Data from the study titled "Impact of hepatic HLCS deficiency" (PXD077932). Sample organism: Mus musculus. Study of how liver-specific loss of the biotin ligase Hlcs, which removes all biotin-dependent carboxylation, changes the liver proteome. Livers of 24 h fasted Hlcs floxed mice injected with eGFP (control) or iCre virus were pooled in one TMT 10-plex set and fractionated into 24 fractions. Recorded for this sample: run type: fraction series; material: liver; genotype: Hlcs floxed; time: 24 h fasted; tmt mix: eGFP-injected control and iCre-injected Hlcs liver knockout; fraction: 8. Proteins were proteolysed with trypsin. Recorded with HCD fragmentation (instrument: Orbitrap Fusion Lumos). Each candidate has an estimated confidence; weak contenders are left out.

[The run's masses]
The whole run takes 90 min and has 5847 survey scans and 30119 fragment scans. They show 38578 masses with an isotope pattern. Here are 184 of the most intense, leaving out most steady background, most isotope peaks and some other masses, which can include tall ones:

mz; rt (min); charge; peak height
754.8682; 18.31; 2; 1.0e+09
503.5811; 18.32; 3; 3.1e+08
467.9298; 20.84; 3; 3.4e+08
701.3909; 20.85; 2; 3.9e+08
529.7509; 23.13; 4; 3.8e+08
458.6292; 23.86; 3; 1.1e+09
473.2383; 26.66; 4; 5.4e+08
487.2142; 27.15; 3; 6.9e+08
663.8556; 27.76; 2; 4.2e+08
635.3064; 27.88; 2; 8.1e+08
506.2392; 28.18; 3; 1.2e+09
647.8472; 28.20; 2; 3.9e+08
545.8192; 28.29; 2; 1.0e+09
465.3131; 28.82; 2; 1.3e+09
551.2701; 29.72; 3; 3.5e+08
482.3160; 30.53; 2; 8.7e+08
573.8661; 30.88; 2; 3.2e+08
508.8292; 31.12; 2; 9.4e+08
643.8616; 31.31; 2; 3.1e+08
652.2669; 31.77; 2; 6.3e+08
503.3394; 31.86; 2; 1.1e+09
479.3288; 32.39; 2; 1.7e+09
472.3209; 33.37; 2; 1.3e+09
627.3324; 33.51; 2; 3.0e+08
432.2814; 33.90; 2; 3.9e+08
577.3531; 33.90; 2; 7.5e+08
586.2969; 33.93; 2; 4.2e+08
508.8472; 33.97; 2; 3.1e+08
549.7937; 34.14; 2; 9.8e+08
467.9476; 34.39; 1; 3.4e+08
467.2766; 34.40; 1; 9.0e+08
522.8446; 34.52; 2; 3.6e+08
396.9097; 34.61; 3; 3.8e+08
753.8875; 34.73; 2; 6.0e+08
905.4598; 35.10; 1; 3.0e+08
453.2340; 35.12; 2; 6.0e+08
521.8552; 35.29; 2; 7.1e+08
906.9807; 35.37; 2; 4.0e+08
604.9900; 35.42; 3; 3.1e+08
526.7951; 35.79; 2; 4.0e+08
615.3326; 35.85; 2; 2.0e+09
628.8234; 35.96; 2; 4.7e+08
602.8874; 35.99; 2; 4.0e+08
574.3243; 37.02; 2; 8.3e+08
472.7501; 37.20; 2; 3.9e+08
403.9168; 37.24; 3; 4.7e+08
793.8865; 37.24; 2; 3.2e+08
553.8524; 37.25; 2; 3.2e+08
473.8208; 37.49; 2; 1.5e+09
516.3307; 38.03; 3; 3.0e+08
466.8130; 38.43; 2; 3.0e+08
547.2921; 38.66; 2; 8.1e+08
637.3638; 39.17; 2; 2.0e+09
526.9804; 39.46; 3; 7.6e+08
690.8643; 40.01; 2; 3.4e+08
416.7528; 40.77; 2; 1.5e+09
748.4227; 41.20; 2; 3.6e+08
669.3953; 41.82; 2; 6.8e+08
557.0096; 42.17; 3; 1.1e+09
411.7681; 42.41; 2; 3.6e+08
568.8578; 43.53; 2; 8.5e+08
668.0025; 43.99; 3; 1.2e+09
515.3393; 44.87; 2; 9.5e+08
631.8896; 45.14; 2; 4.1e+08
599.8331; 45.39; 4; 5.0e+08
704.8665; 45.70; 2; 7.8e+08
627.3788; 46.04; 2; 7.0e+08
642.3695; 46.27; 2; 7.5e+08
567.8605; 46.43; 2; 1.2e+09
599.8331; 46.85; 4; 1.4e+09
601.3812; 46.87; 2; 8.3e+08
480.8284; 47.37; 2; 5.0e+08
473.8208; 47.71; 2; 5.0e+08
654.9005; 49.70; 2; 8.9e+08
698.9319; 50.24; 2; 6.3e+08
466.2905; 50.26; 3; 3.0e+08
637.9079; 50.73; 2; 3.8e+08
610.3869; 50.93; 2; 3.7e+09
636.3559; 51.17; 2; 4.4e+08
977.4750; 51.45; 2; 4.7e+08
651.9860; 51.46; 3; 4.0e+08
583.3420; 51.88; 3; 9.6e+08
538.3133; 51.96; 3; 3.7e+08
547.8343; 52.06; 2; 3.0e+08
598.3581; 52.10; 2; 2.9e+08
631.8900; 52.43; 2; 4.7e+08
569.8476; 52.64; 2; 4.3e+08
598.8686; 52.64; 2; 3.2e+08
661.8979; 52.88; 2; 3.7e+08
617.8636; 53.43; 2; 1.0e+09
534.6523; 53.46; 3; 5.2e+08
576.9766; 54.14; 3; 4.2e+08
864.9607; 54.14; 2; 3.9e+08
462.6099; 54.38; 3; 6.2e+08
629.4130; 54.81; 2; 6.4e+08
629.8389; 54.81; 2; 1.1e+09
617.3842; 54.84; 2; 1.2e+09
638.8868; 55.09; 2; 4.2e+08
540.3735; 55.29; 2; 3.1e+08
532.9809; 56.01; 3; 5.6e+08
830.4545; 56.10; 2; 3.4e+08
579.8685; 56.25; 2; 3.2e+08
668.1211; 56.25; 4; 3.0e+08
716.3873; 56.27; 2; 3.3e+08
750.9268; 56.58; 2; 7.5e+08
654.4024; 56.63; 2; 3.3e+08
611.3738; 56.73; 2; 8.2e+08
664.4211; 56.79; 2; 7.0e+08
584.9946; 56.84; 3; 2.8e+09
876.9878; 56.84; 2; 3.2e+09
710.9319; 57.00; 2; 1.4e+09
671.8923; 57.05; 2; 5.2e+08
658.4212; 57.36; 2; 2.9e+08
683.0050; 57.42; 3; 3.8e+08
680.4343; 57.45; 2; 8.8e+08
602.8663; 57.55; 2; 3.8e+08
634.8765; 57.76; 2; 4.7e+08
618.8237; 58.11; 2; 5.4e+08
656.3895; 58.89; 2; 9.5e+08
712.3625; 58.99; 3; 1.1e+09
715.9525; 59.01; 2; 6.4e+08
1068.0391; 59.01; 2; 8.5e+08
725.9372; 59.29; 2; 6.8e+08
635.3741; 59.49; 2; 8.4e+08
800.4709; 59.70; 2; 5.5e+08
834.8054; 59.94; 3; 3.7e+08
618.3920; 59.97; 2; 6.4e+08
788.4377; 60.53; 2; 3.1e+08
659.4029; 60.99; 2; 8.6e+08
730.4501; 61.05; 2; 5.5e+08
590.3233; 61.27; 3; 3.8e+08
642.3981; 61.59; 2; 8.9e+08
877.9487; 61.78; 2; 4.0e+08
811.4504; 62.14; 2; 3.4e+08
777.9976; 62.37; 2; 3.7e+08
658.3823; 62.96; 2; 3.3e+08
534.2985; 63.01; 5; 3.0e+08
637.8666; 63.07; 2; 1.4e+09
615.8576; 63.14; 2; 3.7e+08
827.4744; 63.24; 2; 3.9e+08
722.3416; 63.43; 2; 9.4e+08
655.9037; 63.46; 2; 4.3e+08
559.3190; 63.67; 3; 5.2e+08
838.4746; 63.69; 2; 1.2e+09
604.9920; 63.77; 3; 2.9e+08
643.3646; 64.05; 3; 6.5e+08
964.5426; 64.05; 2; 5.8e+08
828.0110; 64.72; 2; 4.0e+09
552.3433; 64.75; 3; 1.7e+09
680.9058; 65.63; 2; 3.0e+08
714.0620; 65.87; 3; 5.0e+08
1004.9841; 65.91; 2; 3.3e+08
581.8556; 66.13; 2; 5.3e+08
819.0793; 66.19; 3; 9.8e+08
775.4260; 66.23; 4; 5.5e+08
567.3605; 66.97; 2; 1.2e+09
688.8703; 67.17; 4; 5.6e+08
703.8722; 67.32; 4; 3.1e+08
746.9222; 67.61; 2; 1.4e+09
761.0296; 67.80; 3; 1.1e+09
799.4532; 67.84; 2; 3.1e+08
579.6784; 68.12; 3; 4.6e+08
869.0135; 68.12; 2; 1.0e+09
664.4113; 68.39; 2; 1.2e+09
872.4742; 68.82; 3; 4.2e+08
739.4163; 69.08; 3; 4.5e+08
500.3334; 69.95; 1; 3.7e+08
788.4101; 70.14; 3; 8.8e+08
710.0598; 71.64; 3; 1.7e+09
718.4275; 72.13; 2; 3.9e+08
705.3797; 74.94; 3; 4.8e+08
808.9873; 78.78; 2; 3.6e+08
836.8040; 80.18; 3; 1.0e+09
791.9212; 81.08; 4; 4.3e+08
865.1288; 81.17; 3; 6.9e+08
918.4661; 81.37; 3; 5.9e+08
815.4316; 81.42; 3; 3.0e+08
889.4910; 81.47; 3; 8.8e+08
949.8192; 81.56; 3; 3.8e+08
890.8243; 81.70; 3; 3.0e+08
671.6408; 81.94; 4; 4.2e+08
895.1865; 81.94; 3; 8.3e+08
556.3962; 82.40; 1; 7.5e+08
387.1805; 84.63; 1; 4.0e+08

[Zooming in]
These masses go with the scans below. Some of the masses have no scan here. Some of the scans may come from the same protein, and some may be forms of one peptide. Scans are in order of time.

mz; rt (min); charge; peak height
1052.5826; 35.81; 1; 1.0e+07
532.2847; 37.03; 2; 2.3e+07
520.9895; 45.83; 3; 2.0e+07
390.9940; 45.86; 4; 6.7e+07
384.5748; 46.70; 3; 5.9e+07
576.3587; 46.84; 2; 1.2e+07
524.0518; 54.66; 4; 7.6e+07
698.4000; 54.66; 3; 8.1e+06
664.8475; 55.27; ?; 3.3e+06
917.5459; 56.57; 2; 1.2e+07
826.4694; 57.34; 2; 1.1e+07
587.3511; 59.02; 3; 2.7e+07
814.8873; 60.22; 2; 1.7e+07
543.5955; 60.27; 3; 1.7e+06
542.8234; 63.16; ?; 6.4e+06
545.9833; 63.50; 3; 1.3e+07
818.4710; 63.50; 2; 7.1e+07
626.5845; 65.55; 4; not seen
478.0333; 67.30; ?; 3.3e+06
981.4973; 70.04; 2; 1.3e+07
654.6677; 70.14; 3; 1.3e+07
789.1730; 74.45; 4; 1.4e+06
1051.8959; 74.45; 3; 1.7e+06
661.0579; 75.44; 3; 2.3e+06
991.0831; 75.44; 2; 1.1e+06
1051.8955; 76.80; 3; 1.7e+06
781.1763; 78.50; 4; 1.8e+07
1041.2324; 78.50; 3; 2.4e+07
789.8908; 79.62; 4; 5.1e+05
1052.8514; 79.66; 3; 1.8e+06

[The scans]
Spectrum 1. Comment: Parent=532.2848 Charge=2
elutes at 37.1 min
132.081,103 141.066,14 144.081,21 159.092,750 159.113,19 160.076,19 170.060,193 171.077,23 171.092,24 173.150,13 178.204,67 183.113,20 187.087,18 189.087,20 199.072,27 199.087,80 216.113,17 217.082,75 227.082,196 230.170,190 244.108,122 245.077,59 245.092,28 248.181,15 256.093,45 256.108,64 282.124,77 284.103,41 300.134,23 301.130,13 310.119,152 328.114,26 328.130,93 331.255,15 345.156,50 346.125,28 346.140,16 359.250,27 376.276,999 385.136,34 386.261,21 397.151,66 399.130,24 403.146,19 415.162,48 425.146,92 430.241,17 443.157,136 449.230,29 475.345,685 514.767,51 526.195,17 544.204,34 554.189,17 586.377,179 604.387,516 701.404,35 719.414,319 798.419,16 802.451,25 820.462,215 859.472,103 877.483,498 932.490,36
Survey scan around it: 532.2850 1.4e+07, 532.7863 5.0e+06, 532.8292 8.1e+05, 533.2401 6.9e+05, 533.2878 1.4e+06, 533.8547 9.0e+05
Peak assignments:
- y1 +K(tmt), 376.276
- y2 +V, 475.345
- y3 +E, 604.387
- y4 +D, 719.414
- y5 +T, 820.462
- y6 +G, 877.483
- b2 +WG, 244.108
- b3 +T, 345.156
- y1-NH3, 359.250
- y3-H2O, 586.377
- y4-H2O, 701.404
- y5-H2O, 802.451
- y6-H2O, 859.472
- y6-H2O++, 430.241
- a2, 216.113
- internal TD-CO, 189.087
- internal TD-H2O, 199.072
- internal TD, 217.082
- internal DE, 245.077
- internal TDE-H2O, 328.114
- internal TDE, 346.125
- internal GTDE, 403.146
- imm W, 159.092
- tag ion, 230.170
Best hit: WGTDEVK(tmt)
Est. probability: 0.99
Alternatives: none
From: Annexin A4 (Anxa4, P97429)

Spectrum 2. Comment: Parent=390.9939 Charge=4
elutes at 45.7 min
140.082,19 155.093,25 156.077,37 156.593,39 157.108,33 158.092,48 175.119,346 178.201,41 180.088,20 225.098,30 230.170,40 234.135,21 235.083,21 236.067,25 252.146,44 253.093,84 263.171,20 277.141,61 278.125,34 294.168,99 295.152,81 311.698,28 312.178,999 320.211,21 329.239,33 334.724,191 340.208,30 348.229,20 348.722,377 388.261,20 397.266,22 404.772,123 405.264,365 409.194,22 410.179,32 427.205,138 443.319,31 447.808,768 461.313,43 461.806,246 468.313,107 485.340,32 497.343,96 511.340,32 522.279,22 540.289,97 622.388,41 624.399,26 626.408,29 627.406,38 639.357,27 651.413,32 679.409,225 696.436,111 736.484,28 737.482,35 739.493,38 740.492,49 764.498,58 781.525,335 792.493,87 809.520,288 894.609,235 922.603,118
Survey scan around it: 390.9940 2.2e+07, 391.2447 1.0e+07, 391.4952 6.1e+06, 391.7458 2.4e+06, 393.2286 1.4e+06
Peak assignments:
- y1 +R, 175.119
- y2 +H, 312.178
- y2++, 156.593
- y3 +D, 427.205
- y4 +I, 540.289
- y5 +V, 639.357
- b1 +(tmt)-V, 329.239
- b2 +R, 485.340
- b4++ +PG, 320.211
- b5 +G, 696.436
- b5++, 348.722
- b6 +L, 809.520
- b6++, 405.264
- b7 +L, 922.603
- b7++, 461.806
- b8++ +V, 511.340
- y1-H2O, 157.108
- y1-NH3, 158.092
- y2-H2O, 294.168
- y2-NH3, 295.152
- y3-H2O, 409.194
- y3-NH3, 410.179
- y4-H2O, 522.279
- b2-NH3, 468.313
- b4-NH3, 622.388
- b4-NH3++, 311.698
- b5-NH3, 679.409
- b5-NH3++, 340.208
- b6-NH3, 792.493
- a6, 781.525
- a7, 894.609
- internal DH-CO, 225.098
- internal DH, 253.093
- tag ion, 230.170
Best hit: (tmt)-VRPGGLLVIDHR
Est. probability: 0.99
Alternatives: none
From: Glycine N-methyltransferase (Gnmt, Q9QXF8)

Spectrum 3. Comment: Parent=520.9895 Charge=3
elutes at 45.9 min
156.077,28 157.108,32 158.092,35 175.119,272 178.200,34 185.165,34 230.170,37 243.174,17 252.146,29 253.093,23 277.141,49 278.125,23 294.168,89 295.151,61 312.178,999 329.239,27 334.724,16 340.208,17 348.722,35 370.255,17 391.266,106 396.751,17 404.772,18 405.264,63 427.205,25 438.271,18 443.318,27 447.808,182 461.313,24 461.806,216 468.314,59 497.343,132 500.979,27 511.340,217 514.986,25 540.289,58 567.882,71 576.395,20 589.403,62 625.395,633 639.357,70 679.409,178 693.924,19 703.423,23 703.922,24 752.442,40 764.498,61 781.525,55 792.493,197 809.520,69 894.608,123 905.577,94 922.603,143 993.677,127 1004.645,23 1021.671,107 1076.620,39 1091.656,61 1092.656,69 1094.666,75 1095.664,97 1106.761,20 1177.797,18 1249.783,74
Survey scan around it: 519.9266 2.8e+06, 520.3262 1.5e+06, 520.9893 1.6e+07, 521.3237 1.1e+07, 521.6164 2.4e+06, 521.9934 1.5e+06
Same neutral mass as scan 2, at another charge and at about the same time. Recurring here: scan 2's b7, b7++, b8++, y1, y2, y3, y4 and y5.
Peak assignments:
- y1 +R, 175.119
- y2 +H, 312.178
- y3 +D, 427.205
- y4 +I, 540.289
- y5 +V, 639.357
- y6 +L, 752.442
- y10, 1076.620
- b1 +(tmt)-V, 329.239
- b2++ +R, 243.174
- b5++ +PGG, 348.722
- b6 +L, 809.520
- b6++, 405.264
- b7 +L, 922.603
- b7++, 461.806
- b8 +V, 1021.671
- b8++, 511.340
- b9++ +I, 567.882
- b10 +D, 1249.783
- b10++, 625.395
- b11++ +H, 693.924
- y1-H2O, 157.108
- y1-NH3, 158.092
- y2-H2O, 294.168
- y2-NH3, 295.151
- b2-NH3, 468.314
- b5-NH3, 679.409
- b5-NH3++, 340.208
- b6-NH3, 792.493
- b6-NH3++, 396.751
- b7-NH3, 905.577
- b8-NH3, 1004.645
- a6, 781.525
- a7, 894.608
- a8, 993.677
- precursor-H2O+++, 514.986
- internal DH, 253.093
- internal PGGLL, 438.271
- tag ion, 230.170
Best hit: (tmt)-VRPGGLLVIDHR
Est. probability: 0.99
Alternatives: none
From: Glycine N-methyltransferase (Gnmt, Q9QXF8)

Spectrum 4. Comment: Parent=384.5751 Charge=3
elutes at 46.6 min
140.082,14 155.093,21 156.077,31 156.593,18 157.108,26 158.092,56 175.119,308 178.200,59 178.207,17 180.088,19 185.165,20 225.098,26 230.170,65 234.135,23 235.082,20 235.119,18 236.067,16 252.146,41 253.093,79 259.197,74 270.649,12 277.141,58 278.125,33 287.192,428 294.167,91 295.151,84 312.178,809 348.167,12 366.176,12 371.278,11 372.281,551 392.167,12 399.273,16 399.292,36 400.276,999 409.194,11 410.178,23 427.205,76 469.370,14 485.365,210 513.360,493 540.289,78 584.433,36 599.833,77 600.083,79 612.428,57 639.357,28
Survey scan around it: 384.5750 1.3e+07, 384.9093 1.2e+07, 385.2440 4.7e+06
Against scan 2, this peptide measures about 409.24 Da lighter. Recurring here: scan 2's y1, y2, y2++, y3, y4 and y5. Moved by the same mass: scan 2's b5 to 287.192 (b1 here), b6 to 400.276 (b2 here), b7 to 513.360 (b3 here).
Peak assignments:
- y1 +R, 175.119
- y2 +H, 312.178
- y2++, 156.593
- y3 +D, 427.205
- y4 +I, 540.289
- y4++, 270.649
- y5 +V, 639.357
- b1 +(tmt)-G, 287.192
- b2 +L, 400.276
- b3 +L, 513.360
- b4 +V, 612.428
- y1-H2O, 157.108
- y1-NH3, 158.092
- y2-H2O, 294.167
- y2-NH3, 295.151
- y3-H2O, 409.194
- y3-NH3, 410.178
- a1, 259.197
- a2, 372.281
- a3, 485.365
- a4, 584.433
- internal DH-CO, 225.098
- internal DH, 253.093
- internal IDH, 366.176
- tag ion, 230.170
Best hit: (tmt)-GLLVIDHR
Est. probability: 0.99
Alternatives: none
From: Glycine N-methyltransferase (Gnmt, Q9QXF8)

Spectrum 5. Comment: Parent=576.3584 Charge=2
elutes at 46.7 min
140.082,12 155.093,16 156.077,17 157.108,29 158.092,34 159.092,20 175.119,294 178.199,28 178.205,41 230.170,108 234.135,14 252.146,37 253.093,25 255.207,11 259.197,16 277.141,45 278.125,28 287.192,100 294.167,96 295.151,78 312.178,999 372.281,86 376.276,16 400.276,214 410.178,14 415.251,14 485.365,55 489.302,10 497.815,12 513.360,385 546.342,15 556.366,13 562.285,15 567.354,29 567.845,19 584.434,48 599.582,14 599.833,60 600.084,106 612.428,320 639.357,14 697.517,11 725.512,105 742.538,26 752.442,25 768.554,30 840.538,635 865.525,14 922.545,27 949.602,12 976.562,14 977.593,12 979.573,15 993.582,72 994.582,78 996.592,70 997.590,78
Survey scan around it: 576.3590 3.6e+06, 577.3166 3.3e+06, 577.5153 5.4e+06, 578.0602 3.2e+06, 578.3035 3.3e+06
Same neutral mass as scan 4, at another charge and at about the same time. The peaks in common include scan 4's b1, b2, b3, b4, y1, y2 and y5.
Peak assignments:
- y1 +R, 175.119
- y2 +H, 312.178
- y5 +VID, 639.357
- y6 +L, 752.442
- y7 +L, 865.525
- b1 +(tmt)-G, 287.192
- b2 +L, 400.276
- b3 +L, 513.360
- b4 +V, 612.428
- b5 +I, 725.512
- b6 +D, 840.538
- b7 +H, 977.593
- b7++, 489.302
- y1-H2O, 157.108
- y1-NH3, 158.092
- y2-H2O, 294.167
- y2-NH3, 295.151
- y3-NH3, 410.178
- a1, 259.197
- a2, 372.281
- a3, 485.365
- a4, 584.434
- a5, 697.517
- a7, 949.602
- precursor-H2O++, 567.354
- precursor-NH3++, 567.845
- internal DH, 253.093
- tag ion, 230.170
Best hit: (tmt)-GLLVIDHR
Est. probability: 0.99
Alternatives: none
From: Glycine N-methyltransferase (Gnmt, Q9QXF8)

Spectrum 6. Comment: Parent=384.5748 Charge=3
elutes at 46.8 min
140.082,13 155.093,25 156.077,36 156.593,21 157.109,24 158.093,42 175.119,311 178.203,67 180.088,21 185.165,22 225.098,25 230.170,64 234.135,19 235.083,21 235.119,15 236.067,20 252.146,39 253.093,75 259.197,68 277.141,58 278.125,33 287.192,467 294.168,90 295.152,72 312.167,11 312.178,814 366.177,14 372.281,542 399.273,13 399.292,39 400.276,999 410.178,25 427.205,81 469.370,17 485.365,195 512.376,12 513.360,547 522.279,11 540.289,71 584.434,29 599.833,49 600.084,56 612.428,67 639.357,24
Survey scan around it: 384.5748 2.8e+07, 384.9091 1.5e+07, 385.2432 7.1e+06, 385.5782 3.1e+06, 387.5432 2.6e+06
Same neutral mass as scan 5, at another charge and at about the same time. Shared peaks include that scan's b1, b2, b3, b4, y1, y2 and y5.
Peak assignments:
- y1 +R, 175.119
- y2 +H, 312.178
- y2++, 156.593
- y3 +D, 427.205
- y4 +I, 540.289
- y5 +V, 639.357
- b1 +(tmt)-G, 287.192
- b2 +L, 400.276
- b3 +L, 513.360
- b4 +V, 612.428
- y1-H2O, 157.109
- y1-NH3, 158.093
- y2-H2O, 294.168
- y2-NH3, 295.152
- y3-NH3, 410.178
- y4-H2O, 522.279
- a1, 259.197
- a2, 372.281
- a3, 485.365
- a4, 584.434
- internal DH-CO, 225.098
- internal DH, 253.093
- internal IDH, 366.177
- tag ion, 230.170
Best hit: (tmt)-GLLVIDHR
Est. probability: 0.99
Alternatives: none
From: Glycine N-methyltransferase (Gnmt, Q9QXF8)

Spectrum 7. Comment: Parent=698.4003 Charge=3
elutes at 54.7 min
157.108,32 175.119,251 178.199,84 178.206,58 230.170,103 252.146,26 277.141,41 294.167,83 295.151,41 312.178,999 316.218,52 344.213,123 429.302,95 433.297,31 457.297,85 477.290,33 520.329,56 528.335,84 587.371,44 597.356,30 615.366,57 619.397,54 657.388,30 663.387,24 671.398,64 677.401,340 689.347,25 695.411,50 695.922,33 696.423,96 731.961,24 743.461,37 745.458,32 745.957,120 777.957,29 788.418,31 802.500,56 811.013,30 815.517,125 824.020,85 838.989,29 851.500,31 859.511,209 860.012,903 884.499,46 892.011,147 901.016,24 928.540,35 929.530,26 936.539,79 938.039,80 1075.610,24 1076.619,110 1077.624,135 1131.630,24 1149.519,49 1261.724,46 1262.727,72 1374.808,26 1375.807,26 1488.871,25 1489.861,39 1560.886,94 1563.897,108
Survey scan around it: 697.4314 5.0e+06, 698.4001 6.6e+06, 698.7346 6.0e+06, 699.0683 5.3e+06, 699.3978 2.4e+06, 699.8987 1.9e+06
Against scan 3, this peptide measures about 532.23 Da heavier. The peaks in common include that scan's y1, y2 and y10.
Peak assignments:
- y1 +R, 175.119
- y2 +H, 312.178
- y10, 1076.619
- b1 +(tmt)-N, 344.213
- b2 +I, 457.297
- b3 +A, 528.335
- b4 +S, 615.366
- y1-H2O, 157.108
- y2-H2O, 294.167
- y2-NH3, 295.151
- y12-H2O++, 657.388
- b4-H2O, 597.356
- a1, 316.218
- a2, 429.302
- a4, 587.371
- tag ion, 230.170
- y10 M+1, 1077.624
Best hit: (tmt)-NIASM(ox)VRPGGLLVIDHR
Est. probability: 0.90
Alternatives: none
From: Glycine N-methyltransferase (Gnmt, Q9QXF8)

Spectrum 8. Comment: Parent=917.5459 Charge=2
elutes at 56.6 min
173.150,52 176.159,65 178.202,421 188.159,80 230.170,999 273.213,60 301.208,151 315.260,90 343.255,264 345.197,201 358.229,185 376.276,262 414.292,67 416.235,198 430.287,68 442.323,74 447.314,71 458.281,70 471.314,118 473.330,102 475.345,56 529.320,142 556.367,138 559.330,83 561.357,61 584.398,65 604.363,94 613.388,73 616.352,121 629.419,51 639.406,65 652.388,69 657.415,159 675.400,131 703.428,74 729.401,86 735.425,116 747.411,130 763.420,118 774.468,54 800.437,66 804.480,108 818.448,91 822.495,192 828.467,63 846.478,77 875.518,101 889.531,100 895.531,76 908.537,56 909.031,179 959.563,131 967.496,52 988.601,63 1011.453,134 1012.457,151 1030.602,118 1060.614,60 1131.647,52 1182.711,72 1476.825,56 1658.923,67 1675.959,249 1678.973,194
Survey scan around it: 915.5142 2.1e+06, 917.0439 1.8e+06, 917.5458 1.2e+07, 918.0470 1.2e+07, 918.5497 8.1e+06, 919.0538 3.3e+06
Peak assignments:
- y2 +K(tmt)A, 447.314
- y3 +N, 561.357
- y4 +N, 675.400
- y5 +V, 774.468
- y6 +T, 875.518
- y7 +L, 988.601
- b1 +(tmt)-D, 345.197
- b2 +I, 458.281
- b3 +T, 559.330
- b5 +TS, 747.411
- b6 +V, 846.478
- b7 +L, 959.563
- b8 +T, 1060.614
- b5-H2O, 729.401
- b6-H2O, 828.467
- a2, 430.287
- precursor-H2O++, 908.537
- precursor-NH3++, 909.031
- tag ion, 230.170
Best hit: (tmt)-DITTSVLTVNNK(tmt)A
Est. probability: 0.90
Alternatives: none
From: Glycine N-methyltransferase (Gnmt, Q9QXF8)

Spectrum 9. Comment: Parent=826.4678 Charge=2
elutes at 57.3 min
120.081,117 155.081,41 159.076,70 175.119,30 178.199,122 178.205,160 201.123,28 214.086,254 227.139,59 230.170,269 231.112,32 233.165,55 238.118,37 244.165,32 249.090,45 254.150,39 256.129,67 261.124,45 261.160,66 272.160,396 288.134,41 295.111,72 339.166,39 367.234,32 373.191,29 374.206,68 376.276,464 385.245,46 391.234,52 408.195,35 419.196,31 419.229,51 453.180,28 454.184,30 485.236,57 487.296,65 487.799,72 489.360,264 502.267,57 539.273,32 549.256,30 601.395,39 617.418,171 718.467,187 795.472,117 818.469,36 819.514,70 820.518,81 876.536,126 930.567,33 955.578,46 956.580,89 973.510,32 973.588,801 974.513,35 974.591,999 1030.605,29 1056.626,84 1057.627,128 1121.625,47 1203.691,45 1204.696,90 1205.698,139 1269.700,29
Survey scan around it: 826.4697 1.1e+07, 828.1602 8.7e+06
Peak assignments:
- y1 +K(tmt), 376.276
- y2 +L, 489.360
- y3 +Q, 617.418
- y4 +T, 718.467
- y5 +T, 819.514
- y6 +G, 876.536
- y7 +P, 973.588
- y7++, 487.296
- b2 +TG, 159.076
- b3 +I, 272.160
- b4 +I, 385.245
- y7-H2O, 955.578
- y8-CH4SO, 1056.626
- y9-CH4SO, 1203.691
- b3-H2O, 254.150
- b4-H2O, 367.234
- a3, 244.165
- internal PG, 155.081
- internal IF-CO, 233.165
- internal PGT-H2O, 238.118
- internal PGT, 256.129
- internal IF, 261.160
- internal FM(ox), 295.111
- internal IFM(ox), 408.195
- internal PGTTQ, 485.236
- imm F, 120.081
- tag ion, 230.170
- y7++ M+1, 487.799
Best hit: TGIIFM(ox)PGTTQLK(tmt)
Est. probability: 0.99
Alternatives: none
From: Acyl-coenzyme A synthetase ACSM1, mitochondrial (Acsm1, Q91VA0)

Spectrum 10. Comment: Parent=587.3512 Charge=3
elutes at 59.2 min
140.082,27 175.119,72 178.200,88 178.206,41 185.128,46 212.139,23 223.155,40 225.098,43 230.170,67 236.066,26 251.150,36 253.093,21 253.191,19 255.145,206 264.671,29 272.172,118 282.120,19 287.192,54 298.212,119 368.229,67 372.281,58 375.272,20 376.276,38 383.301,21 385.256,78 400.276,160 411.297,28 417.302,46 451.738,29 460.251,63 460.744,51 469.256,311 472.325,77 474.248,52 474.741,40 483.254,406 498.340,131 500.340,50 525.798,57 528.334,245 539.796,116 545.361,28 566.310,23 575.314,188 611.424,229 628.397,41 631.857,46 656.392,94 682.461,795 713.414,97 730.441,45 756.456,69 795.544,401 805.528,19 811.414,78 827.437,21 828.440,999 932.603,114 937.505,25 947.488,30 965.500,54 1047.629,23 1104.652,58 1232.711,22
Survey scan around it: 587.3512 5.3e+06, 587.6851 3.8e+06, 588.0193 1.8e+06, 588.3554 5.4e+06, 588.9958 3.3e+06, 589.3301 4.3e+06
Peak assignments:
- y1 +R, 175.119
- y2 +P, 272.172
- y3 +L, 385.256
- y4 +I, 498.340
- y5 +L, 611.424
- y6 +A, 682.461
- y7 +L, 795.544
- y8 +H, 932.603
- y9 +D, 1047.629
- y10 +G, 1104.652
- y11 +Q, 1232.711
- b1 +(tmt)-G, 287.192
- b2 +L, 400.276
- b3 +Q, 528.334
- b4 +Q, 656.392
- b5 +G, 713.414
- b6 +D, 828.440
- b7 +H, 965.500
- b7++, 483.254
- b8++ +L, 539.796
- b9++ +A, 575.314
- b10++ +L, 631.857
- y2-NH3, 255.145
- y3-NH3, 368.229
- b6-NH3, 811.414
- b7-H2O, 947.488
- b7-H2O++, 474.248
- b7-NH3++, 474.741
- b9-H2O++, 566.310
- a2, 372.281
- a3, 500.340
- a4, 628.397
- a7, 937.505
- internal LA, 185.128
- internal HL-CO, 223.155
- internal DH-CO, 225.098
- internal HL, 251.150
- internal DH, 253.093
- internal LAL, 298.212
- internal LALI, 411.297
- tag ion, 230.170
Best hit: (tmt)-GLQQGDHLALILPR
Est. probability: 0.99
Alternatives: none
From: Acyl-coenzyme A synthetase ACSM1, mitochondrial (Acsm1, Q91VA0)

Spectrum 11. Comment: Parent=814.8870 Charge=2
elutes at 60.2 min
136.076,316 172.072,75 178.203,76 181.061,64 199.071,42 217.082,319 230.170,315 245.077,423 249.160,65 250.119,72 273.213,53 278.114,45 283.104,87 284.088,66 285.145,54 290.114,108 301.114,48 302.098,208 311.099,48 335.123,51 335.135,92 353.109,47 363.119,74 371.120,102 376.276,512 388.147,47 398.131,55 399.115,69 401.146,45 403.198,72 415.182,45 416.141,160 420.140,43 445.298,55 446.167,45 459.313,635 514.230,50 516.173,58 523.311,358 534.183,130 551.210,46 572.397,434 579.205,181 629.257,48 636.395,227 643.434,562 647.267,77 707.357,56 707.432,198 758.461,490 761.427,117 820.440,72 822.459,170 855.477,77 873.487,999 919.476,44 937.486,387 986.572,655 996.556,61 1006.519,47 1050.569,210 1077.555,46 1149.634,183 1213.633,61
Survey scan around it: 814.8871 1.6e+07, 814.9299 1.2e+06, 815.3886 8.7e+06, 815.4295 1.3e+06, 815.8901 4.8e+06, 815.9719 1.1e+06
Peak assignments:
- y1 +K(tmt), 376.276
- y2 +M(ox), 523.311
- y3 +L, 636.395
- y4 +A, 707.432
- y5 +D, 822.459
- y6 +D, 937.486
- y7 +L, 1050.569
- y8 +Y, 1213.633
- b2 +DE, 245.077
- b3 +G, 302.098
- b4 +N, 416.141
- b5 +Y, 579.205
- y2-CH4SO, 459.313
- y3-CH4SO, 572.397
- y4-CH4SO, 643.434
- y5-CH4SO, 758.461
- y6-CH4SO, 873.487
- y6-H2O, 919.476
- y7-CH4SO, 986.572
- y8-CH4SO, 1149.634
- b3-H2O, 284.088
- b4-H2O, 398.131
- b4-NH3, 399.115
- a2, 217.082
- a4, 388.147
- a5, 551.210
- internal EGN-H2O, 283.104
- internal EGN, 301.114
- internal GNY, 335.135
- internal LDDA, 415.182
- imm Y, 136.076
- tag ion, 230.170
Best hit: DEGNYLDDALM(ox)K(tmt)
Est. probability: 0.99
Alternatives: none
From: Annexin A4 (Anxa4, P97429)

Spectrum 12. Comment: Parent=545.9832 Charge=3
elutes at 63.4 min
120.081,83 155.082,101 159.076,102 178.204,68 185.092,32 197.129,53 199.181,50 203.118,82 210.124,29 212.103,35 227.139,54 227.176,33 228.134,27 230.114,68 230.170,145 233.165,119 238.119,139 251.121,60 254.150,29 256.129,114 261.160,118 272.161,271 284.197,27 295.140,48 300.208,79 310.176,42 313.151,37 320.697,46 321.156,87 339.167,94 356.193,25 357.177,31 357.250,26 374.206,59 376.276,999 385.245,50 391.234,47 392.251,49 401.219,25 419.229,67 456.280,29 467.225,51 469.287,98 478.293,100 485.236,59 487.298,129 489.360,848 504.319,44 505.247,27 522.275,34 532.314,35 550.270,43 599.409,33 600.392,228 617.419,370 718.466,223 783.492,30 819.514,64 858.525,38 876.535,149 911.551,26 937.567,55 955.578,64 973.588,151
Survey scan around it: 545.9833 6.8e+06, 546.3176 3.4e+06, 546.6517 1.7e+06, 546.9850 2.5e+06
Relative to scan 9, this peptide measures about 15.99 Da lighter. Recurring here: that scan's y1, y2, y3, y4, y5, y6, y7 and y7++.
Peak assignments:
- y1 +K(tmt), 376.276
- y2 +L, 489.360
- y3 +Q, 617.419
- y4 +T, 718.466
- y5 +T, 819.514
- y6 +G, 876.535
- y7 +P, 973.588
- y7++, 487.298
- b2 +TG, 159.076
- b3 +I, 272.161
- b4 +I, 385.245
- b5 +F, 532.314
- y3-H2O, 599.409
- y3-NH3, 600.392
- y6-H2O, 858.525
- y7-H2O, 955.578
- y7-H2O++, 478.293
- b3-H2O, 254.150
- a4, 357.250
- a5, 504.319
- internal PG, 155.082
- internal II-CO, 199.181
- internal TQ-H2O, 212.103
- internal II, 227.176
- internal TQ, 230.114
- internal IF-CO, 233.165
- internal PGT-H2O, 238.119
- internal PGT, 256.129
- internal IF, 261.160
- internal GII, 284.197
- internal PGTT, 357.177
- internal PGTTQ, 485.236
- imm F, 120.081
- tag ion, 230.170
Best hit: TGIIFMPGTTQLK(tmt)
Est. probability: 0.99
Alternatives: none
From: Acyl-coenzyme A synthetase ACSM1, mitochondrial (Acsm1, Q91VA0)

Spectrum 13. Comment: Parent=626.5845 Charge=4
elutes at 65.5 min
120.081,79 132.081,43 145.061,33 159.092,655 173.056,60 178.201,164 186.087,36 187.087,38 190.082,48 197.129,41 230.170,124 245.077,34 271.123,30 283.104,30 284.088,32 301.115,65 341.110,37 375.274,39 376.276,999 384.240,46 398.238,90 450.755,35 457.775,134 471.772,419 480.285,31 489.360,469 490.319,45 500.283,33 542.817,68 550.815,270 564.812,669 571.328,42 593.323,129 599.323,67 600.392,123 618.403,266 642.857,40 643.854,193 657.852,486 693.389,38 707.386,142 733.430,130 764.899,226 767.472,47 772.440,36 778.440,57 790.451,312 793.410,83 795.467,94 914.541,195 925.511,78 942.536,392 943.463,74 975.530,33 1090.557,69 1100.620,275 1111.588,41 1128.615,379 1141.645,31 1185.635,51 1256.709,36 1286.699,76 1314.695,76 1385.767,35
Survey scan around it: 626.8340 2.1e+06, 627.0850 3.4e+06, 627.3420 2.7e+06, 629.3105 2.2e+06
Peak assignments:
- y1 +K(tmt), 376.276
- y2 +I, 489.360
- y3 +E, 618.403
- y4 +D, 733.430
- y5 +G, 790.451
- y7 +GQ, 975.530
- y8 +N(deam), 1090.557
- b6, 795.467
- b6++, 398.238
- b7 +F, 942.536
- b7++, 471.772
- b8 +W, 1128.615
- b8++, 564.812
- b9 +W, 1314.695
- b9++, 657.852
- b10++ +V, 707.386
- b11++ +N(deam), 764.899
- b12++ +G, 793.410
- b15++ +QGD, 943.463
- y3-H2O, 600.392
- y5-H2O, 772.440
- y6-H2O++, 450.755
- b6-NH3, 778.440
- b7-NH3, 925.511
- b8-NH3, 1111.588
- a6, 767.472
- a7, 914.541
- a8, 1100.620
- a9, 1286.699
- internal N(deam)G-CO, 145.061
- internal N(deam)G, 173.056
- internal GQ, 186.087
- internal DE, 245.077
- internal N(deam)GQ, 301.115
- imm F, 120.081
- imm W, 159.092
- tag ion, 230.170
Best hit: (tmt)-RGPSPAFWWVN(deam)GQGDEIK(tmt)
Est. probability: 0.99
Alternatives: none
From: Acyl-coenzyme A synthetase ACSM1, mitochondrial (Acsm1, Q91VA0)

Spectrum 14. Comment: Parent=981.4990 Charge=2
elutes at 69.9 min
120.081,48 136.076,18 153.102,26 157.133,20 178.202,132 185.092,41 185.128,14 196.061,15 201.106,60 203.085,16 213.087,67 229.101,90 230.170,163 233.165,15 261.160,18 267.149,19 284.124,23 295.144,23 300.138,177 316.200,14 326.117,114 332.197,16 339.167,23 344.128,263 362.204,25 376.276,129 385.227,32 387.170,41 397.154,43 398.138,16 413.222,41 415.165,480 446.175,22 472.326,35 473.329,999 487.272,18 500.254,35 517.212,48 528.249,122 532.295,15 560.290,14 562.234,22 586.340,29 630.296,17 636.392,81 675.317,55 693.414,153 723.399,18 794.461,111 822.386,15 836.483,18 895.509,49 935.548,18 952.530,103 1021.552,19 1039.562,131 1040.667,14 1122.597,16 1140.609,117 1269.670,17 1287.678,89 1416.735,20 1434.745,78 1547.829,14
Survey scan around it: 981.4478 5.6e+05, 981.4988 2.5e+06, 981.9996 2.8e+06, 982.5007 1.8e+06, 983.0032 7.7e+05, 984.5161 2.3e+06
Peak assignments:
- y1 +K(tmt), 376.276
- y2 +P, 473.329
- y3 +Y, 636.392
- y4 +G, 693.414
- y5 +T, 794.461
- y6 +T, 895.509
- y7 +G, 952.530
- y8 +S, 1039.562
- y9 +T, 1140.609
- y10 +F, 1287.678
- y11 +F, 1434.745
- y12 +I, 1547.829
- b2 +DP, 213.087
- b3 +M, 344.128
- b4 +A, 415.165
- b5 +I, 528.249
- b6 +F, 675.317
- b7 +F, 822.386
- y8-H2O, 1021.552
- y9-H2O, 1122.597
- y10-H2O, 1269.670
- y11-H2O, 1416.735
- b3-H2O, 326.117
- b4-H2O, 397.154
- a2, 185.092
- a4, 387.170
- a5, 500.254
- internal AI-CO, 157.133
- internal AI, 185.128
- internal PM-CO, 201.106
- internal MA, 203.085
- internal PM, 229.101
- internal IF-CO, 233.165
- internal IF, 261.160
- internal FF-CO, 267.149
- internal FF, 295.144
- internal PMA, 300.138
- internal AIF, 332.197
- internal PMAI, 413.222
- internal PMAIF, 560.290
- imm F, 120.081
- imm Y, 136.076
- tag ion, 230.170
Best hit: DPMAIFFTSGTTGYPK(tmt)
Est. probability: 0.99
Alternatives: none
From: Acyl-coenzyme A synthetase ACSM1, mitochondrial (Acsm1, Q91VA0)

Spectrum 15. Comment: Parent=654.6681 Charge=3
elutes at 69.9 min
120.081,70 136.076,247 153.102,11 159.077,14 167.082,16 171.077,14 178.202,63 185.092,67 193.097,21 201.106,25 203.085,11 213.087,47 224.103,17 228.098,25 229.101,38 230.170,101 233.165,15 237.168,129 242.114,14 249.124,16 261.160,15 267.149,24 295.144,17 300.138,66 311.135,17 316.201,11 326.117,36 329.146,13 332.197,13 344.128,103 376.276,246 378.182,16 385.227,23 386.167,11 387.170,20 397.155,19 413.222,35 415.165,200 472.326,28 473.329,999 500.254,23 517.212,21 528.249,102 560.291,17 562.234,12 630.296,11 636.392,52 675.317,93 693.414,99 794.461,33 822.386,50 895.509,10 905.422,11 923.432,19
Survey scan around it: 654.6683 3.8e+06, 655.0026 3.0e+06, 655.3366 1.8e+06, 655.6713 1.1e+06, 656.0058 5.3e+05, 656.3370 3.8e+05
The same neutral mass as scan 14, in a different charge state and at about the same time. Recurring here: that scan's b6, b7, y1, y2, y3, y4, y5 and y6.
Peak assignments:
- y1 +K(tmt), 376.276
- y2 +P, 473.329
- y2++, 237.168
- y3 +Y, 636.392
- y4 +G, 693.414
- y5 +T, 794.461
- y6 +T, 895.509
- b2 +DP, 213.087
- b3 +M, 344.128
- b4 +A, 415.165
- b5 +I, 528.249
- b6 +F, 675.317
- b7 +F, 822.386
- b8 +T, 923.432
- b3-H2O, 326.117
- b4-H2O, 397.155
- b8-H2O, 905.422
- a2, 185.092
- a4, 387.170
- a5, 500.254
- internal GT, 159.077
- internal PM-CO, 201.106
- internal MA, 203.085
- internal PM, 229.101
- internal IF-CO, 233.165
- internal FT, 249.124
- internal IF, 261.160
- internal FF-CO, 267.149
- internal FF, 295.144
- internal PMA, 300.138
- internal AIF, 332.197
- internal PMAI, 413.222
- internal PMAIF, 560.291
- imm F, 120.081
- imm Y, 136.076
- tag ion, 230.170
Best hit: DPMAIFFTSGTTGYPK(tmt)
Est. probability: 0.99
Alternatives: none
From: Acyl-coenzyme A synthetase ACSM1, mitochondrial (Acsm1, Q91VA0)

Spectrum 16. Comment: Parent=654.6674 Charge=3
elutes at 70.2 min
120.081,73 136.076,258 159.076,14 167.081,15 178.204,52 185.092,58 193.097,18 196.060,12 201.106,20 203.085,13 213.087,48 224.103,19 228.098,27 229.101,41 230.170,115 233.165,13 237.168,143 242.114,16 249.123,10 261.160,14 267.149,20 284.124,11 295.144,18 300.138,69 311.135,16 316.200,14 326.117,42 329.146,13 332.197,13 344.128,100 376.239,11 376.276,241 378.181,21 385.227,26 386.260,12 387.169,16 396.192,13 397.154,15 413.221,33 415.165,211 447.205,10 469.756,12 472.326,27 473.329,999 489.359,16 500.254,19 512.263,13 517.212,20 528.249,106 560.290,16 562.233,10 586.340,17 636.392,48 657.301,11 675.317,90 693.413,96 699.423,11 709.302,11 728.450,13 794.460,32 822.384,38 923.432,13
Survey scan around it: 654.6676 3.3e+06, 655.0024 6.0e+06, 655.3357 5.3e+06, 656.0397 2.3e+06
The same precursor as scan 15 and at about the same time. The peaks in common include scan 15's b7, b8, y1, y2, y2++, y3, y4 and y5.
Peak assignments:
- y1 +K(tmt), 376.276
- y2 +P, 473.329
- y2++, 237.168
- y3 +Y, 636.392
- y4 +G, 693.413
- y5 +T, 794.460
- b2 +DP, 213.087
- b3 +M, 344.128
- b4 +A, 415.165
- b5 +I, 528.249
- b6 +F, 675.317
- b7 +F, 822.384
- b8 +T, 923.432
- b3-H2O, 326.117
- b4-H2O, 397.154
- b6-H2O, 657.301
- a2, 185.092
- a4, 387.169
- a5, 500.254
- internal GT, 159.076
- internal PM-CO, 201.106
- internal MA, 203.085
- internal PM, 229.101
- internal IF-CO, 233.165
- internal FT, 249.123
- internal IF, 261.160
- internal FF-CO, 267.149
- internal FF, 295.144
- internal PMA, 300.138
- internal AIF, 332.197
- internal FFT-H2O, 378.181
- internal FFT, 396.192
- internal PMAI, 413.221
- internal PMAIF, 560.290
- imm F, 120.081
- imm Y, 136.076
- tag ion, 230.170
Best hit: DPMAIFFTSGTTGYPK(tmt)
Est. probability: 0.99
Alternatives: none
From: Acyl-coenzyme A synthetase ACSM1, mitochondrial (Acsm1, Q91VA0)

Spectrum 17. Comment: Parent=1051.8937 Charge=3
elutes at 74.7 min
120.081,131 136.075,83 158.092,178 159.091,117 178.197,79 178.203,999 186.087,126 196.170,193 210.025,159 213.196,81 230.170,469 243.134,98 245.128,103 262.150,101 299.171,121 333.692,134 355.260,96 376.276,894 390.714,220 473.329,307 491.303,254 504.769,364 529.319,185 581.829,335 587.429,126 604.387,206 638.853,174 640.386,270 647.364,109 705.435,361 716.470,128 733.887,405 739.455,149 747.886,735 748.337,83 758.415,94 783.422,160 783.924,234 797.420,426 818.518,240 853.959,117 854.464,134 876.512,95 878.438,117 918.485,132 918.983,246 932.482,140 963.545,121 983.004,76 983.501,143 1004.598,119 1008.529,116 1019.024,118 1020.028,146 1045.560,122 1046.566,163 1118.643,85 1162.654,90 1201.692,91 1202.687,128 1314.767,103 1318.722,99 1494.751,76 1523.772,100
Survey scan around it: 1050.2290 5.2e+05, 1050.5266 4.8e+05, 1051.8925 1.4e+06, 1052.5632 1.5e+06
Peak assignments:
- y1 +K(tmt), 376.276
- y2 +D, 491.303
- y3 +L, 604.387
- y4 +T, 705.435
- y5 +L, 818.518
- y6 +W, 1004.598
- y7 +N, 1118.643
- y9 +EA, 1318.722
- b1 +(tmt)-K(tmt), 587.429
- b2 +E, 716.470
- b6, 1162.654
- b6++, 581.829
- b7++ +N, 638.853
- b8 +W(diox), 1494.751
- b8++, 747.886
- b9++ +V, 797.420
- b10++ +I, 853.959
- b11++ +E, 918.485
- b12++ +E, 983.004
- imm F, 120.081
- imm W, 159.091
- tag ion, 230.170
- b10++ M+1, 854.464
- b11++ M+1, 918.983
- b12++ M+1, 983.501
Best hit: (tmt)-K(tmt)EPSFDNW(diox)VIEEANWLTLDK(tmt)
Est. probability: 0.90
Alternatives: none
From: Glycine N-methyltransferase (Gnmt, Q9QXF8)

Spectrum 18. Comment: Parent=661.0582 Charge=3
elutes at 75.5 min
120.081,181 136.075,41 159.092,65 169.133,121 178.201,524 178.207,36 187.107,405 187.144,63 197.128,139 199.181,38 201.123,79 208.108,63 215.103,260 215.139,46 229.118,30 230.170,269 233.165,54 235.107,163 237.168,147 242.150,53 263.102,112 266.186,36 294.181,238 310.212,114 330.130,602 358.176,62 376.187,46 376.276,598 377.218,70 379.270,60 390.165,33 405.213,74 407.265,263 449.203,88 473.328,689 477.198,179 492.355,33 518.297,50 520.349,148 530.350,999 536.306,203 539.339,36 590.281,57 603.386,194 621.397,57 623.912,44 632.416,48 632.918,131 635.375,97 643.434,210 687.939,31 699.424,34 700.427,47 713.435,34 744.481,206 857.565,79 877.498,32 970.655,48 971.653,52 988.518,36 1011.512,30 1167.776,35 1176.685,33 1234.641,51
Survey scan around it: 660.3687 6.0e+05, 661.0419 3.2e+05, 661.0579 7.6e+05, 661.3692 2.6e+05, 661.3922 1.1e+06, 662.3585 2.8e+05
Peak assignments:
- y1 +K(tmt), 376.276
- y2 +P, 473.328
- y2++, 237.168
- y3 +G, 530.350
- y4 +L, 643.434
- y5 +T, 744.481
- y6 +L, 857.565
- y7 +L, 970.655
- y10++ +PPV, 632.416
- b2 +DV, 215.103
- b3 +D, 330.130
- b4 +F, 477.198
- b5 +I, 590.281
- b9, 1011.512
- a2, 187.107
- a4, 449.203
- internal PV-CO, 169.133
- internal LT-CO, 187.144
- internal PV, 197.128
- internal LT, 215.139
- internal DF-CO, 235.107
- internal IQ, 242.150
- internal DF, 263.102
- internal PPV, 294.181
- internal PVL, 310.212
- internal DFI, 376.187
- internal PPVL, 407.265
- internal PPVLL, 520.349
- internal PPVLLT, 621.397
- imm F, 120.081
- tag ion, 230.170
- y7 M+1, 971.653
Best hit: DVDFIQPPVLLTLGPK(tmt)
Est. probability: 0.99
Alternatives: none
From: Progranulin (Grn, P28798)

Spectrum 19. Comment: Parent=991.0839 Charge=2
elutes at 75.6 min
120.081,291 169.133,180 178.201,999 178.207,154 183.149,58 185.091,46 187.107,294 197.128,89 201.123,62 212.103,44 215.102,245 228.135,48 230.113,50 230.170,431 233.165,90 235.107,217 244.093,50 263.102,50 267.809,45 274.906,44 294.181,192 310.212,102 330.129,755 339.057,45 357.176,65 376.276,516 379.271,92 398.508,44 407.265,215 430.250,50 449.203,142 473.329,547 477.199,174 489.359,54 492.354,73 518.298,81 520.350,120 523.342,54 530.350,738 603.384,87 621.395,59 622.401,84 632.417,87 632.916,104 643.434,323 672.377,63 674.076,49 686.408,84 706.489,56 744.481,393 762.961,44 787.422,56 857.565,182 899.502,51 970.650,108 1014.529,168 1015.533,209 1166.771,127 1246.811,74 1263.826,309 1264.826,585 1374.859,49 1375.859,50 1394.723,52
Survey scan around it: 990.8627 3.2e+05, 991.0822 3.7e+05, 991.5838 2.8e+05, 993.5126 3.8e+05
Same neutral mass as scan 18, in a different charge state and at about the same time. The peaks in common include scan 18's y1, y2, y3, y4, y5, y6, y7 and y10++.
Peak assignments:
- y1 +K(tmt), 376.276
- y2 +P, 473.329
- y3 +G, 530.350
- y4 +L, 643.434
- y5 +T, 744.481
- y6 +L, 857.565
- y7 +L, 970.650
- y9 +PV, 1166.771
- y10 +P, 1263.826
- y10++, 632.417
- b2 +DV, 215.102
- b3 +D, 330.129
- b4 +F, 477.199
- y11-NH3, 1374.859
- a2, 187.107
- a4, 449.203
- internal PV-CO, 169.133
- internal PV, 197.128
- internal DF-CO, 235.107
- internal DF, 263.102
- internal PPV, 294.181
- internal PVL, 310.212
- internal PPVL, 407.265
- internal PPVLL, 520.350
- internal PPVLLT, 621.395
- imm F, 120.081
- tag ion, 230.170
- y10++ M+1, 632.916
- y11-NH3 M+1, 1375.859
Best hit: DVDFIQPPVLLTLGPK(tmt)
Est. probability: 0.99
Alternatives: none
From: Progranulin (Grn, P28798)

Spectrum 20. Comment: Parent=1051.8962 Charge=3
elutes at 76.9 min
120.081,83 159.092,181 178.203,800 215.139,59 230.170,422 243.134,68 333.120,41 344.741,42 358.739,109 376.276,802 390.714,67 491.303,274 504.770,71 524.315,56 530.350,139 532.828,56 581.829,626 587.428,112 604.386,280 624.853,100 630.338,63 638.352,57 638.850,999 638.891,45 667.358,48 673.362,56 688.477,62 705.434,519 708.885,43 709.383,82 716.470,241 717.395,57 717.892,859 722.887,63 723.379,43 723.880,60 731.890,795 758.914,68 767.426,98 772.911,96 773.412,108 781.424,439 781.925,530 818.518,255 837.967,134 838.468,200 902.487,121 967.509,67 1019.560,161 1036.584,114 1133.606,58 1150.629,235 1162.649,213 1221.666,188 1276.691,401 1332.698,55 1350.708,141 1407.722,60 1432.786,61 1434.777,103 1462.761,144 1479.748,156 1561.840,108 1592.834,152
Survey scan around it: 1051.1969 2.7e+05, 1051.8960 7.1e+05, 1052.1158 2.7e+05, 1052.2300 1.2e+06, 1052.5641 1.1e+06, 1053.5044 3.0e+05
Same precursor as scan 17, but 2 min later. A modification may sit on another residue here, which would move the fragments between the two sites. Recurring here: scan 17's b6, b6++, b7++, y1, y2, y3, y4 and y5.
Peak assignments:
- y1 +K(tmt), 376.276
- y2 +D, 491.303
- y3 +L, 604.386
- y4 +T, 705.434
- y5 +L, 818.518
- y6 +W(diox), 1036.584
- y7 +N, 1150.629
- y8 +A, 1221.666
- y9 +E, 1350.708
- y10 +E, 1479.748
- y11 +I, 1592.834
- b1 +(tmt)-K(tmt), 587.428
- b2 +E, 716.470
- b2++, 358.739
- b5++ +PSF, 524.315
- b6 +D, 1162.649
- b6++, 581.829
- b7 +N, 1276.691
- b7++, 638.850
- b8 +W, 1462.761
- b8++, 731.890
- b9 +V, 1561.840
- b9++, 781.424
- b10++ +I, 837.967
- b11++ +E, 902.487
- y6-NH3, 1019.560
- y7-NH3, 1133.606
- y9-H2O, 1332.698
- b7-NH3++, 630.338
- b8-H2O++, 722.887
- b8-NH3++, 723.379
- b9-NH3++, 772.911
- a2, 688.477
- a8, 1434.777
- internal LT, 215.139
- internal IE, 243.134
- internal NW(diox), 333.120
- imm F, 120.081
- imm W, 159.092
- tag ion, 230.170
- b8-NH3++ M+1, 723.880
- b9-NH3++ M+1, 773.412
- b9++ M+1, 781.925
- b10++ M+1, 838.468
Best hit: (tmt)-K(tmt)EPSFDNWVIEEANW(diox)LTLDK(tmt)
Est. probability: 0.90
Alternatives: none
From: Glycine N-methyltransferase (Gnmt, Q9QXF8)

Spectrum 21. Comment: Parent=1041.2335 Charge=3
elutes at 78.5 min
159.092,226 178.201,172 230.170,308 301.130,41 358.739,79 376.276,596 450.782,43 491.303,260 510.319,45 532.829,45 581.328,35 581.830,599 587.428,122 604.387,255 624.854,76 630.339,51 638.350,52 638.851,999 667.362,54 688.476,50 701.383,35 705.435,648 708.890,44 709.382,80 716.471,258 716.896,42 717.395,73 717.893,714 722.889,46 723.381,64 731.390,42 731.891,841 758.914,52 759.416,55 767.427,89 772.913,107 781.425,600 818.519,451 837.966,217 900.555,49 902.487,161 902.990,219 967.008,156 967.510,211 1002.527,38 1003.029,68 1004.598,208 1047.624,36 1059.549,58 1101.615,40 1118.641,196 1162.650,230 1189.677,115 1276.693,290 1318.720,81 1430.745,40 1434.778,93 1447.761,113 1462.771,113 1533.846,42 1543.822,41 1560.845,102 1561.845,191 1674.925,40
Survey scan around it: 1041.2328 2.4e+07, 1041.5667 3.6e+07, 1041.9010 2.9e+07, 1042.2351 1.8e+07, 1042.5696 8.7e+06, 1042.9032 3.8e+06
Against scan 17, this peptide measures about 31.98 Da lighter. The peaks in common include scan 17's y1, y2, y3, y4, y5, y6, y7 and y9. Moved by the same mass, divided by the ion's charge: scan 17's b8 to 1462.771, b8++ to 731.891, b9++ to 781.425, b10++ to 837.966, b11++ to 902.487.
Peak assignments:
- y1 +K(tmt), 376.276
- y2 +D, 491.303
- y3 +L, 604.387
- y4 +T, 705.435
- y5 +L, 818.519
- y6 +W, 1004.598
- y7 +N, 1118.641
- y8 +A, 1189.677
- y9 +E, 1318.720
- y10 +E, 1447.761
- y11 +I, 1560.845
- b1 +(tmt)-K(tmt), 587.428
- b2 +E, 716.471
- b2++, 358.739
- b4 +PS, 900.555
- b4++, 450.782
- b5 +F, 1047.624
- b6 +D, 1162.650
- b6++, 581.830
- b7 +N, 1276.693
- b7++, 638.851
- b8 +W, 1462.771
- b8++, 731.891
- b9 +V, 1561.845
- b9++, 781.425
- b10 +I, 1674.925
- b10++, 837.966
- b11++ +E, 902.487
- b12++ +E, 967.008
- b13++ +A, 1002.527
- b14++ +N, 1059.549
- y7-NH3, 1101.615
- y10-NH3, 1430.745
- b7-NH3++, 630.339
- b8-H2O++, 722.889
- b8-NH3++, 723.381
- b9-H2O, 1543.822
- b9-NH3++, 772.913
- a2, 688.476
- a8, 1434.778
- a9, 1533.846
- internal NW, 301.130
- imm W, 159.092
- tag ion, 230.170
- b11++ M+1, 902.990
- b12++ M+1, 967.510
- b13++ M+1, 1003.029
Best hit: (tmt)-K(tmt)EPSFDNWVIEEANWLTLDK(tmt)
Est. probability: 0.99
Alternatives: none
From: Glycine N-methyltransferase (Gnmt, Q9QXF8)

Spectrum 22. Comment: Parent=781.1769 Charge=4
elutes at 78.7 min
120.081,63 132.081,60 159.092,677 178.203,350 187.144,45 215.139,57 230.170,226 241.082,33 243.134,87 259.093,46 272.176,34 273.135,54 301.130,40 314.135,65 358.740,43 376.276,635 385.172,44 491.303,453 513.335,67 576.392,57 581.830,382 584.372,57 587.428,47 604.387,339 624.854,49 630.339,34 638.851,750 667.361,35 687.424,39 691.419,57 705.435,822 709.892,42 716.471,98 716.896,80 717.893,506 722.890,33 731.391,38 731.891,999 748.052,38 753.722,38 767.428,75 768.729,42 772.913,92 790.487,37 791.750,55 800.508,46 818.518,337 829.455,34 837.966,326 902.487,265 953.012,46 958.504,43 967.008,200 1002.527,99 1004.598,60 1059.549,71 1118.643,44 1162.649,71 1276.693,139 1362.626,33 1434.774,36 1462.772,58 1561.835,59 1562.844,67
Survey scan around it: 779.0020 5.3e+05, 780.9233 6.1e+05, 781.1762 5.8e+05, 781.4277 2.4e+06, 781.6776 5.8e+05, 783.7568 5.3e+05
The same neutral mass as scan 21, at another charge and at about the same time. The peaks in common include scan 21's b14++, y1, y2, y3, y4, y5, y6 and y7.
Peak assignments:
- y1 +K(tmt), 376.276
- y2 +D, 491.303
- y3 +L, 604.387
- y4 +T, 705.435
- y5 +L, 818.518
- y6 +W, 1004.598
- y7 +N, 1118.643
- b1 +(tmt)-K(tmt), 587.428
- b2 +E, 716.471
- b2++, 358.740
- b6, 1162.649
- b6++, 581.830
- b7 +N, 1276.693
- b7++, 638.851
- b8 +W, 1462.772
- b8++, 731.891
- b9 +V, 1561.835
- b10++ +I, 837.966
- b11++ +E, 902.487
- b12++ +E, 967.008
- b13++ +A, 1002.527
- b14++ +N, 1059.549
- y4-H2O, 687.424
- y5-H2O, 800.508
- b7-NH3++, 630.339
- b8-H2O++, 722.890
- b9-NH3++, 772.913
- b10-NH3++, 829.455
- b12-NH3++, 958.504
- a8, 1434.774
- internal LT-CO, 187.144
- internal LT, 215.139
- internal EE-H2O, 241.082
- internal IE, 243.134
- internal EE, 259.093
- internal NW-CO, 273.135
- internal NW, 301.130
- internal EPS, 314.135
- imm F, 120.081
- imm W, 159.092
- tag ion, 230.170
- b9 M+1, 1562.844
Best hit: (tmt)-K(tmt)EPSFDNWVIEEANWLTLDK(tmt)
Est. probability: 0.99
Alternatives: none
From: Glycine N-methyltransferase (Gnmt, Q9QXF8)

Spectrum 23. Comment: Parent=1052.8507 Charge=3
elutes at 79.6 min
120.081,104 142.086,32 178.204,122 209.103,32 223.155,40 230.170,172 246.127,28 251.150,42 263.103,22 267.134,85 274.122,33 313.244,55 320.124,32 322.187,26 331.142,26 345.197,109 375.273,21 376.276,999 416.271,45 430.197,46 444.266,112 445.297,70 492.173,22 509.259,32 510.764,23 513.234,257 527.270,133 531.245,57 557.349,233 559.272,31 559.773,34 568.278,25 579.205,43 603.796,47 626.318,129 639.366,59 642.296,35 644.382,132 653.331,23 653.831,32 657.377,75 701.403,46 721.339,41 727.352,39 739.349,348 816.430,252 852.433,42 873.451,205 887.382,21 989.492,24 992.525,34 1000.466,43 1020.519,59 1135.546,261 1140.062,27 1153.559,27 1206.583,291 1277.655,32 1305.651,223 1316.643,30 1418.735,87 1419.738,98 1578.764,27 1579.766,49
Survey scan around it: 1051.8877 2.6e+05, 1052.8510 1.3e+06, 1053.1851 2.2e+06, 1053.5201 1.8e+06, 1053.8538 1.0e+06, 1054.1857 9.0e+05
Peak assignments:
- y1 +K(tmt), 376.276
- y2 +C(triox), 527.270
- y3 +D, 642.296
- y4 +P, 739.349
- y5 +L, 852.433
- y6 +H, 989.492
- b1 +(tmt)-D, 345.197
- b2 +V, 444.266
- b3 +L, 557.349
- b4 +S, 644.382
- b5 +G, 701.403
- b6 +D, 816.430
- b7 +G, 873.451
- b8 +F, 1020.519
- b9 +D, 1135.546
- b10 +A, 1206.583
- b11 +V, 1305.651
- b12 +I, 1418.735
- b13 +C(cam), 1578.764
- y2-H2O, 509.259
- y4-H2O, 721.339
- a2, 416.271
- a8, 992.525
- a11, 1277.655
- internal AH, 209.103
- internal HL-CO, 223.155
- internal IC(cam)-CO, 246.127
- internal HL, 251.150
- internal FD, 263.103
- internal IC(cam), 274.122
- internal DGF, 320.124
- internal AHL, 322.187
- internal C(cam)LG, 331.142
- imm F, 120.081
- tag ion, 230.170
- b12 M+1, 1419.738
- b13 M+1, 1579.766
Best hit: (tmt)-DVLSGDGFDAVIC(cam)LGNSFAHLPDC(triox)K(tmt)
Est. probability: 0.90
Alternatives: none
From: Glycine N-methyltransferase (Gnmt, Q9QXF8)

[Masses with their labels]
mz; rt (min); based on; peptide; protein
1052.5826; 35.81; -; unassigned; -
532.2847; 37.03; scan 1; WGTDEVK(tmt); Anxa4
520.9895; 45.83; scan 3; (tmt)-VRPGGLLVIDHR; Gnmt
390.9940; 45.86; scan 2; (tmt)-VRPGGLLVIDHR; Gnmt
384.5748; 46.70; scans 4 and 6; (tmt)-GLLVIDHR; Gnmt
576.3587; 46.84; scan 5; (tmt)-GLLVIDHR; Gnmt
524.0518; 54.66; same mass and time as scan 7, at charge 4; (tmt)-NIASM(ox)VRPGGLLVIDHR; Gnmt
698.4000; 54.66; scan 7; (tmt)-NIASM(ox)VRPGGLLVIDHR; Gnmt
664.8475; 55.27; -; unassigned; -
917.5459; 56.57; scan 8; (tmt)-DITTSVLTVNNK(tmt)A; Gnmt
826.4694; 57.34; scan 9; TGIIFM(ox)PGTTQLK(tmt); Acsm1
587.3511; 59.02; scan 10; (tmt)-GLQQGDHLALILPR; Acsm1
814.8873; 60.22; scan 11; DEGNYLDDALM(ox)K(tmt); Anxa4
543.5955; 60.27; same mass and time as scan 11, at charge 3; DEGNYLDDALM(ox)K(tmt); Anxa4
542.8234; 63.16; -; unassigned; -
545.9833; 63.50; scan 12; TGIIFMPGTTQLK(tmt); Acsm1
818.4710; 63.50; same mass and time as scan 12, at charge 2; TGIIFMPGTTQLK(tmt); Acsm1
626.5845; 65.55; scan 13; (tmt)-RGPSPAFWWVN(deam)GQGDEIK(tmt); Acsm1
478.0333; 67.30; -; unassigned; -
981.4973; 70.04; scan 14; DPMAIFFTSGTTGYPK(tmt); Acsm1
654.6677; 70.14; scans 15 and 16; DPMAIFFTSGTTGYPK(tmt); Acsm1
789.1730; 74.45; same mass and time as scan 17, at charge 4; (tmt)-K(tmt)EPSFDNW(diox)VIEEANWLTLDK(tmt); Gnmt
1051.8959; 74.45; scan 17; (tmt)-K(tmt)EPSFDNW(diox)VIEEANWLTLDK(tmt); Gnmt
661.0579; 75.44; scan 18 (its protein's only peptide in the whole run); DVDFIQPPVLLTLGPK(tmt); Grn (rests on one peptide)
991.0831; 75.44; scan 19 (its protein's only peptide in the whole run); DVDFIQPPVLLTLGPK(tmt); Grn (rests on one peptide)
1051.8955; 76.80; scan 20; (tmt)-K(tmt)EPSFDNWVIEEANW(diox)LTLDK(tmt); Gnmt
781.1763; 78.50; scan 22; (tmt)-K(tmt)EPSFDNWVIEEANWLTLDK(tmt); Gnmt
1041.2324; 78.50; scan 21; (tmt)-K(tmt)EPSFDNWVIEEANWLTLDK(tmt); Gnmt
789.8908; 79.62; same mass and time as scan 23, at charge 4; (tmt)-DVLSGDGFDAVIC(cam)LGNSFAHLPDC(triox)K(tmt); Gnmt
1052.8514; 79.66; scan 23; (tmt)-DVLSGDGFDAVIC(cam)LGNSFAHLPDC(triox)K(tmt); Gnmt

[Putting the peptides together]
- Scans 1 and 11: 2 peptides of Annexin A4 (Anxa4, P97429). These scans cover residues 161-172 and 186-192 of its 319 residues.
- Scans 2, 3, 4, 5, 6, 7, 8, 17, 20, 21, 22 and 23: 6 peptides of Glycine N-methyltransferase (Gnmt, Q9QXF8). These scans cover residues 104-148, 160-176 and 202-214 of its 293 residues.
- Scans 9, 10, 12, 13, 14, 15 and 16: 4 peptides of Acyl-coenzyme A synthetase ACSM1, mitochondrial (Acsm1, Q91VA0). These scans cover residues 64-81, 103-116, 130-142 and 215-230 of its 573 residues.